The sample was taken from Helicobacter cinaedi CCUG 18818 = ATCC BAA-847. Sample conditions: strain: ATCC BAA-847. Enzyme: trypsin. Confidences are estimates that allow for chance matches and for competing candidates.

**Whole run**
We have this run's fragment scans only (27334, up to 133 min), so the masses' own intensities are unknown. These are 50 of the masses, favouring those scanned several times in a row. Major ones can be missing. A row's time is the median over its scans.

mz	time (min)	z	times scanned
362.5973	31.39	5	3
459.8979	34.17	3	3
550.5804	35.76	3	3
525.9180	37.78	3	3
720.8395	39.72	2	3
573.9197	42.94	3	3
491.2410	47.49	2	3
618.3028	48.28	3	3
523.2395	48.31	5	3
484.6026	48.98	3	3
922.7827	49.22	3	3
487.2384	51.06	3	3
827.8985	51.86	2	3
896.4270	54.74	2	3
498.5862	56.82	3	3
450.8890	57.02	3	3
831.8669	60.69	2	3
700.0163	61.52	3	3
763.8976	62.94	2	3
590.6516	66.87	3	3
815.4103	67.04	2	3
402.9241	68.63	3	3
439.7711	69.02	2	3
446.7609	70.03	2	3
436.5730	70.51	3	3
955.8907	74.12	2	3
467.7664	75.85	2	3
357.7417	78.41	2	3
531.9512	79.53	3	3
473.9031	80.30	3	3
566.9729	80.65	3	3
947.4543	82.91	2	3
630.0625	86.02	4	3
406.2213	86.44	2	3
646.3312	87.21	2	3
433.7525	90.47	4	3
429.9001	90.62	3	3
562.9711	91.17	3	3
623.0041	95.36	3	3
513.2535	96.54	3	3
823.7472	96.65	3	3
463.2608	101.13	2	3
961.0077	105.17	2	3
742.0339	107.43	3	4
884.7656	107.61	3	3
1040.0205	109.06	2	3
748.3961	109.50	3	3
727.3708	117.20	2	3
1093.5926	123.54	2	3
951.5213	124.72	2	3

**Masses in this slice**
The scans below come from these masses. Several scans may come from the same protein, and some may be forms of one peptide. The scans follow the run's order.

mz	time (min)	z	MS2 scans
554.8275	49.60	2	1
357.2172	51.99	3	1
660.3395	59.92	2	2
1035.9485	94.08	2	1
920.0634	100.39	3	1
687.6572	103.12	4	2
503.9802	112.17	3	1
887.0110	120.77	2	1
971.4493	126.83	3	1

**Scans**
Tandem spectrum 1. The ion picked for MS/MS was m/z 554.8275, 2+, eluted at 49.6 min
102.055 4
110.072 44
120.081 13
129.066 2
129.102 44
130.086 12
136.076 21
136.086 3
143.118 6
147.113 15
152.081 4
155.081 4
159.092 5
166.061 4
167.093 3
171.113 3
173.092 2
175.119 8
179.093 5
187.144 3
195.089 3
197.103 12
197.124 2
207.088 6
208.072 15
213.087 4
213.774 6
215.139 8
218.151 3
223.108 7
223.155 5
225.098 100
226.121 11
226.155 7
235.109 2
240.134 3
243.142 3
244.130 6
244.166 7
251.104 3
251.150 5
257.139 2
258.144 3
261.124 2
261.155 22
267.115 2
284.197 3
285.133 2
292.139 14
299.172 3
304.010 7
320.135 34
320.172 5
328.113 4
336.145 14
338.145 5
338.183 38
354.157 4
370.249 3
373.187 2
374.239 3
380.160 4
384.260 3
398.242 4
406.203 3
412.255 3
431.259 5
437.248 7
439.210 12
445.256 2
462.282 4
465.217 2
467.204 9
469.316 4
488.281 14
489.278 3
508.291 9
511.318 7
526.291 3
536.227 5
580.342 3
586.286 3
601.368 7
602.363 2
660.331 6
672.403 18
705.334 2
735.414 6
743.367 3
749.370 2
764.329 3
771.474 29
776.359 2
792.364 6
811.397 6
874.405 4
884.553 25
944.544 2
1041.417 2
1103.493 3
Peptide matches:
#1 SHIVALGGINK: 0.99
Peak annotations:
ion	m/z
imm(H)	110.072
y1-H2O	129.102
y1-NH3	130.086
internal VA-CO	143.118
y1	147.113
internal VA	171.113
a2	197.103
b2-H2O	207.088
internal HI-CO	223.155
b2	225.098
y2-NH3	244.130
internal HI	251.150
y2	261.155
internal IVA	284.197
internal ALGG	299.172
b3-H2O	320.172
b3	338.183
y3	374.239
y4	431.259
b4	437.248
y5	488.281
b5	508.291
y10 2+	511.318
y6	601.368
y7	672.403
b8	735.414
y8	771.474
y9	884.553
b10-H2O	944.544

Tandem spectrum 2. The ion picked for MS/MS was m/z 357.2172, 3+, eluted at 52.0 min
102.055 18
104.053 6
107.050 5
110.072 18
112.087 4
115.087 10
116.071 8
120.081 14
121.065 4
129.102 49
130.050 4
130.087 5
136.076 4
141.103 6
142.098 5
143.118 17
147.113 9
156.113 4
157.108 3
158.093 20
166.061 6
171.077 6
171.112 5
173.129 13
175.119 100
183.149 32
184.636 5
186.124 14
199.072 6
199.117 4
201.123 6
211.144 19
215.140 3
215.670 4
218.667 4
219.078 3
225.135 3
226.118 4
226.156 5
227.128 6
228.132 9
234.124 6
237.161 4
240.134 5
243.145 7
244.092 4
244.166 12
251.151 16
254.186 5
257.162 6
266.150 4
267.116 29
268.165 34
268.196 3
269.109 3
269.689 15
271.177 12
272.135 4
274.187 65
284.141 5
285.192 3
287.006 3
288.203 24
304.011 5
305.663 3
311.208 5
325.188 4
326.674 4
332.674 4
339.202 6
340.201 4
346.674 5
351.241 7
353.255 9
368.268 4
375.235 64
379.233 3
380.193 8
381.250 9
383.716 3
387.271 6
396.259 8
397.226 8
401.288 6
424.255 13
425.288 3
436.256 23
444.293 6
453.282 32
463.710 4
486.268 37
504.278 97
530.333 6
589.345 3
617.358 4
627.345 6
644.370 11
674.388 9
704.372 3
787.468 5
Peptide matches:
#1 GKPLGIESLR: 0.99
Peak annotations:
ion	m/z
imm(E)	102.055
imm(R-NH3)	112.087
y1-H2O	157.108
y1-NH3	158.093
y1	175.119
b2	186.124
b3-NH3	266.150
internal PLG	268.165
y2-NH3	271.177
y2	288.203
b7-H2O 2+	339.202
a4	368.268
y3	375.235
b4-NH3	379.233
internal PLGI	381.250
b4	396.259
a5	425.288
b5-NH3	436.256
b5	453.282
y4-H2O	486.268
y4	504.278
y5	617.358
y6	674.388
y7	787.468
Probably mixed in: LHEKVDMEGIVR, 4+, precursor 357.19. Ions: b2 251.151, y2 274.187, b3 380.193, y3 387.271, y4 444.293, y6 704.372

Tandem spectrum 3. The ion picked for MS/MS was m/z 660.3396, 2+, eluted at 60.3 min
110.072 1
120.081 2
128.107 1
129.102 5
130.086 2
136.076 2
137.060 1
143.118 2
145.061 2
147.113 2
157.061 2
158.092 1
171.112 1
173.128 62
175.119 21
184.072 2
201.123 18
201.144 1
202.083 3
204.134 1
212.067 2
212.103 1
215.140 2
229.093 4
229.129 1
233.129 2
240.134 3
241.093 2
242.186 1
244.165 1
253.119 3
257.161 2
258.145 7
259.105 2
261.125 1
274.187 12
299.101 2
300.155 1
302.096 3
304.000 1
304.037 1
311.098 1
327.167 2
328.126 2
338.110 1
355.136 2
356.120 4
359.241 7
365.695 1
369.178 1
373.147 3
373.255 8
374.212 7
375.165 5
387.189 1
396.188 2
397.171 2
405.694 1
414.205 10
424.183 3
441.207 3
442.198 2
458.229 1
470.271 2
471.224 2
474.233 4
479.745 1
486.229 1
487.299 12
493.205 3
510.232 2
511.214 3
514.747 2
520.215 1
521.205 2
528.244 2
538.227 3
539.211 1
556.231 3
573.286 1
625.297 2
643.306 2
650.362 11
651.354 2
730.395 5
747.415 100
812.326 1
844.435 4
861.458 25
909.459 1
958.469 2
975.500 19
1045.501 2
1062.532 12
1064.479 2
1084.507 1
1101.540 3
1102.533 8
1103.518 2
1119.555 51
Peptide matches:
#1 SLGSNNPYNVVR: 0.99
Peak annotations:
ion	m/z
imm(Y)	136.076
internal LG-CO	143.118
internal GS	145.061
y1-NH3	158.092
internal LG	171.112
a2	173.128
y1	175.119
internal SN-H2O	184.072
b2	201.123
internal SN	202.083
internal NP	212.103
internal NN	229.093
internal PY-CO	233.129
b3-H2O	240.134
internal GSN-H2O	241.093
y2-NH3	257.161
b3	258.145
internal GSN	259.105
internal PY	261.125
y2	274.187
b4-H2O	327.167
y6-NH3 2+	365.695
internal GSNN	373.147
y3	373.255
y6 2+	374.212
internal NPY	375.165
b5-H2O	441.207
b5-NH3	442.198
y4-NH3	470.271
internal PYNV	474.233
y8-NH3 2+	479.745
y4	487.299
b6-NH3	556.231
y5	650.362
y6-NH3	730.395
y6	747.415
y7-NH3	844.435
y7	861.458
y8-NH3	958.469
y8	975.500
y9-NH3	1045.501
y9	1062.532
y10-H2O	1101.540
y10-NH3	1102.533
y10	1119.555

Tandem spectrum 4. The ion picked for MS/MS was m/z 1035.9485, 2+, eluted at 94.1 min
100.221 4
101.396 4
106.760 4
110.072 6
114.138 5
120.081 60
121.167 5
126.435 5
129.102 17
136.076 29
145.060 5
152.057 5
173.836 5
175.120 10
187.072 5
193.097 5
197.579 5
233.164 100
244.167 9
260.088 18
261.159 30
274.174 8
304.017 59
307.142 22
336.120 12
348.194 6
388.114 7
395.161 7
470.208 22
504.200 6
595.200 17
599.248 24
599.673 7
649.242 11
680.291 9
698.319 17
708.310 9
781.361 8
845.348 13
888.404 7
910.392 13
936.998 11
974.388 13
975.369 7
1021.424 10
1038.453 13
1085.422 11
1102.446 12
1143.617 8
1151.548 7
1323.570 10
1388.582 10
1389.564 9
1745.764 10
Peptide matches: unassigned

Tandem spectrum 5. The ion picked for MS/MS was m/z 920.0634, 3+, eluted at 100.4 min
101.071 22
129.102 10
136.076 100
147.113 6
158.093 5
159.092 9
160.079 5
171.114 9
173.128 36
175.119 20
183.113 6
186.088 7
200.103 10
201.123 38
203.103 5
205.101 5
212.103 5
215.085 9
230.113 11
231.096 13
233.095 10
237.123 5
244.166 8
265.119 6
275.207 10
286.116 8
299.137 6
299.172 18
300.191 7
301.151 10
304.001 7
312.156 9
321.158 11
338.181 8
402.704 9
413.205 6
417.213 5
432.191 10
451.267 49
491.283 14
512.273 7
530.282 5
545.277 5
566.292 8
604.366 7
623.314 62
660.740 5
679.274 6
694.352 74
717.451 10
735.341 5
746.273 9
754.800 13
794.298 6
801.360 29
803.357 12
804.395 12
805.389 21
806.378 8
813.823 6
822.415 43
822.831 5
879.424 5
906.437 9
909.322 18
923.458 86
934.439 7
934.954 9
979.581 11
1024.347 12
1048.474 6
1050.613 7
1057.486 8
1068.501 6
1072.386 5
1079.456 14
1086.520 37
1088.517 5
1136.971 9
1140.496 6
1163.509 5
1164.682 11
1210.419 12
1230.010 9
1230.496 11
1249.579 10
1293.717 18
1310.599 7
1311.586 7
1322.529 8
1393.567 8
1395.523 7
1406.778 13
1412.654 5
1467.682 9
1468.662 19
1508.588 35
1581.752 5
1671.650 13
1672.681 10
Peptide matches: unidentified
Part of the spectrum fits: MTAQLENAYVLLTDKK, 2+, precursor 919.49. Ions: y1 147.113, b2 233.095, y2 275.207, b4 432.191, y4 491.283, b5 545.277, y5 604.366, y6 717.451, y8 979.581, y9 1050.613

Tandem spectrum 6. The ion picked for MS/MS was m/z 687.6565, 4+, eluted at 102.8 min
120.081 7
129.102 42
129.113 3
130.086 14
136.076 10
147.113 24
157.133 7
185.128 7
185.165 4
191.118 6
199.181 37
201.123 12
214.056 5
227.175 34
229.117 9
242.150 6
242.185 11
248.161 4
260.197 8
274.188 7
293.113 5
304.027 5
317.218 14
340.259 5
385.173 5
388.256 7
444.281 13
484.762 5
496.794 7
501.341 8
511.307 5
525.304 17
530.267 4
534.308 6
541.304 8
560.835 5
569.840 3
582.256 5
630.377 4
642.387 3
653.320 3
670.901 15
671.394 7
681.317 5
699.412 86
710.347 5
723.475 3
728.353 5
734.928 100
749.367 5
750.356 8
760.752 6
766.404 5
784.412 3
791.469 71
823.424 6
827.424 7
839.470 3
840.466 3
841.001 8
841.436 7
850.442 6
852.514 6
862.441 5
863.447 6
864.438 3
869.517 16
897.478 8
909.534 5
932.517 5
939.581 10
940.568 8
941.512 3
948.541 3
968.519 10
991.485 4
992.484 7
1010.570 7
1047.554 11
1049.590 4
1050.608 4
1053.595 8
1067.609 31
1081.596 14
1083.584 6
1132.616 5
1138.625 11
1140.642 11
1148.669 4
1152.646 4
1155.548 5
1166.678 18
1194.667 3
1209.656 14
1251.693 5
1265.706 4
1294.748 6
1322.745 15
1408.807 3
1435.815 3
Peptide matches:
#1 ILLKPASEGTGVIAGGSTRPVIELAGIK: 0.99
Peak annotations:
ion	m/z
y1-H2O	129.102
imm(R)	129.113
y1-NH3	130.086
y1	147.113
internal IA-CO	157.133
internal IA	185.128
a2	199.181
b2	227.175
internal IAG	242.150
y2-H2O	242.185
y2	260.197
y3	317.218
b3	340.259
internal PASE	385.173
y4	388.256
b10-H2O 2+	496.794
y5	501.341
b11-H2O 2+	525.304
b11 2+	534.308
y6	630.377
y12 2+	642.387
y13 2+	670.901
y14 2+	699.412
b7	723.475
y15 2+	734.928
y24 3+	760.752
y16 2+	791.469
y17 2+	841.001
b8	852.514
y18 2+	869.517
b9	909.534
y9	939.581
y20 2+	948.541
b10	1010.570
b11-H2O	1049.590
b22-H2O 2+	1050.608
b11	1067.609
y23-NH3 2+	1083.584
y24 2+	1140.642
b12-H2O	1148.669
b12	1166.678

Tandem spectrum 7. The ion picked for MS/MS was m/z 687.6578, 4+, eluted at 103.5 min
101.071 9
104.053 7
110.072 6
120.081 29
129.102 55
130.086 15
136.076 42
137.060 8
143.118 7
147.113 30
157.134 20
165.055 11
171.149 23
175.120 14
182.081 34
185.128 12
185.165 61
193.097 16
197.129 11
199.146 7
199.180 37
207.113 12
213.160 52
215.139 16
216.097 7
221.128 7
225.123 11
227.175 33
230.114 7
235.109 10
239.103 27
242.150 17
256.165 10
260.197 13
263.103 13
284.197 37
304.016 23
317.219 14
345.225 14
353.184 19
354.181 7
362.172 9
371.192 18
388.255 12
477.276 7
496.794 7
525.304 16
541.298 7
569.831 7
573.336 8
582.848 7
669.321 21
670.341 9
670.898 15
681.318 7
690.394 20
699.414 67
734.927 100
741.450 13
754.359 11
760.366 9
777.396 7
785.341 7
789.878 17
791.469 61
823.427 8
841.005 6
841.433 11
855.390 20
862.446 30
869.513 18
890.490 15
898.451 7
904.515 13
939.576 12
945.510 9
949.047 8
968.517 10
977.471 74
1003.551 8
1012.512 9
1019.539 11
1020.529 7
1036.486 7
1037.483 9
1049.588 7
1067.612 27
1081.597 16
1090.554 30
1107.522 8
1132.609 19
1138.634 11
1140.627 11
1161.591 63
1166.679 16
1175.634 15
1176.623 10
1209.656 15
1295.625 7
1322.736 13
Same precursor as scan 6. Recurring here: scan 6's y4, y13 2+, y14 2+, y15 2+, y16 2+, y17 2+, y18 2+ and y24 2+.
Peptide matches:
#1 ILLKPASEGTGVIAGGSTRPVIELAGIK: 0.90
Peak annotations:
ion	m/z
y1-H2O	129.102
y1-NH3	130.086
y1	147.113
a2	199.180
internal GTG	216.097
b2	227.175
internal IAG	242.150
y2	260.197
internal VIA	284.197
y3	317.219
internal ELAG	371.192
y4	388.255
b10-H2O 2+	496.794
b11-H2O 2+	525.304
y13 2+	670.898
y14 2+	699.414
y15 2+	734.927
y16 2+	791.469
y17 2+	841.005
y18 2+	869.513
b11	1067.612
y24 2+	1140.627
b12	1166.679
Probably mixed in: VVGVDYPIVGDLK, 2+, precursor 687.39. Ions: b2 199.146, b3 256.165, y7 741.450, y8 904.515, y9 1019.539, y11 1175.634

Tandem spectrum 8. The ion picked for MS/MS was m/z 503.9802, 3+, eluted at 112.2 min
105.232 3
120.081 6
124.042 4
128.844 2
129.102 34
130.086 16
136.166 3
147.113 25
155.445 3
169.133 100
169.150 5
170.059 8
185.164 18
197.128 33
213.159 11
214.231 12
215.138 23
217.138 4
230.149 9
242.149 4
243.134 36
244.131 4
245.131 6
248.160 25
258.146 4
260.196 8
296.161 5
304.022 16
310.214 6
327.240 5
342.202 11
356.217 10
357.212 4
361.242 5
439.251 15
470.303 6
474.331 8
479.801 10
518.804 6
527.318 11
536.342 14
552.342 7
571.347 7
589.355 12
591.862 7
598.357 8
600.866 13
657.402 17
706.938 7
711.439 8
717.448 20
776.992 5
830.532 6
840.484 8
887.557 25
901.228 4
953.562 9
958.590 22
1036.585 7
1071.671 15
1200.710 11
Peptide matches:
#1 PVIELAGIKDILTK: 0.99
Peak annotations:
ion	m/z
y1-H2O	129.102
y1-NH3	130.086
y1	147.113
a2	169.133
internal VI-CO	185.164
b2	197.128
internal VI	213.159
internal LT	215.138
y2-H2O	230.149
internal LAG	242.149
internal IE	243.134
internal KD	244.131
y2	248.160
b3	310.214
internal VIE	342.202
internal IEL	356.217
internal IKD	357.212
y3	361.242
b4	439.251
y4	474.331
y9 2+	479.801
b10 2+	518.804
y10 2+	536.342
b5	552.342
y5-H2O	571.347
y5	589.355
y11-H2O 2+	591.862
y11 2+	600.866
y12 2+	657.402
y13 2+	706.938
y6	717.448
y7	830.532
y8	887.557
y9	958.590
b10	1036.585
y10	1071.671
y11	1200.710

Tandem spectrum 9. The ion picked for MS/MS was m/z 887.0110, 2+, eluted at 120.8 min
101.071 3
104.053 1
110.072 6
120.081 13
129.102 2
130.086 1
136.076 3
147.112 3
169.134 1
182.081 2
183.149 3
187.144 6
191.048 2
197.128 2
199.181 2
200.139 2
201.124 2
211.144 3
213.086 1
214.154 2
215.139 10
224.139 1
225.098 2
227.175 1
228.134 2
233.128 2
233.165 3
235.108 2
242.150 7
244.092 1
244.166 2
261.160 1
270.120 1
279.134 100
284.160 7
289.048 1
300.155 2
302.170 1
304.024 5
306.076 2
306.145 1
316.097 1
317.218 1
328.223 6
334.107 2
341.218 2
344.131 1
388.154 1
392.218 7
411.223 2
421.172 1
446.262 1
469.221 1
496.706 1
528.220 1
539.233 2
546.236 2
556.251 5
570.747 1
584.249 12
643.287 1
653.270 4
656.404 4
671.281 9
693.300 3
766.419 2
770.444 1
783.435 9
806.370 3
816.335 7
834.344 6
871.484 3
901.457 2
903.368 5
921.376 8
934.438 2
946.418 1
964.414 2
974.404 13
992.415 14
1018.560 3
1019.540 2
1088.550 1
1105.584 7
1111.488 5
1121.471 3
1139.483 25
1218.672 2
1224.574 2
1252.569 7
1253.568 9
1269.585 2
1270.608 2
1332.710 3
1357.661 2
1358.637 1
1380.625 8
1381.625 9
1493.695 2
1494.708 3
Peptide matches:
#1 TLLLNLSFTNPIEAVK: 0.90
Peak annotations:
ion	m/z
imm(F)	120.081
y1-H2O	129.102
y1-NH3	130.086
y1	147.112
a2	187.144
b2-H2O	197.128
b2	215.139
y3	317.218
b3	328.223
y4	446.262
y6	656.404
y7	770.444
y8	871.484
y9	1018.560
y10-NH3	1088.550
y10	1105.584
y11	1218.672
y12	1332.710

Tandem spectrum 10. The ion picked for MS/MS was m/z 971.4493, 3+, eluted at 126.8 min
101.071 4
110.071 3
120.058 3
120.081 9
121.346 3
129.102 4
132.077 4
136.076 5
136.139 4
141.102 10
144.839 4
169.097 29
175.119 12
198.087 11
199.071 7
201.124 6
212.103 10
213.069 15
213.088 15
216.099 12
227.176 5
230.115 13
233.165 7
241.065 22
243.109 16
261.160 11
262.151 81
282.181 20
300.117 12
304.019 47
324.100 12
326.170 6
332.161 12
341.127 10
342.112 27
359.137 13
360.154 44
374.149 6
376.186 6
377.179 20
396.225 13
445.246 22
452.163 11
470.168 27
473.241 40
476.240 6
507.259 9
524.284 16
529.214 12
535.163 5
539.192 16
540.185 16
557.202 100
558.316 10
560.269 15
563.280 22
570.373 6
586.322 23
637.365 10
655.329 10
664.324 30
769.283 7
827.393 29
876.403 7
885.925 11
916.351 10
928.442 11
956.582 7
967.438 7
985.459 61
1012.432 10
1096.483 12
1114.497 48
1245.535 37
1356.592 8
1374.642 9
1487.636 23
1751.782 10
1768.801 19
Peptide matches: not identified

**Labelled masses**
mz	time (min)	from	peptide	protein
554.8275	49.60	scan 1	SHIVALGGINK	Thiamine monophosphate synthase/TENI (A0AAI8QFL8)
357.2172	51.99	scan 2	GKPLGIESLR	Thiamine monophosphate synthase/TENI (A0AAI8QFL8)
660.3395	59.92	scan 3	SLGSNNPYNVVR	rpsE
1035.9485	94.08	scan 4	not assigned	-
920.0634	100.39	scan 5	not assigned	-
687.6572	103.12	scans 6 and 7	ILLKPASEGTGVIAGGSTRPVIELAGIK	rpsE
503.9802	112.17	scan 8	PVIELAGIKDILTK	rpsE
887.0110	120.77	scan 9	TLLLNLSFTNPIEAVK	Thiamine monophosphate synthase/TENI (A0AAI8QFL8)
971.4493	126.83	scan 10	not assigned	-

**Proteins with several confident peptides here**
- Scans 1, 2 and 9: 3 peptides of Thiamine monophosphate synthase/TENI (HCBAA847_0489, A0AAI8QFL8). These scans cover residues 57-72, 136-145 and 153-163 of its 186 residues.
- Scans 3, 6, 7 and 8: 3 peptides of Small ribosomal subunit protein uS5 (rpsE, A0AAI8MLE8). These scans cover residues 91-135 of its 146 residues.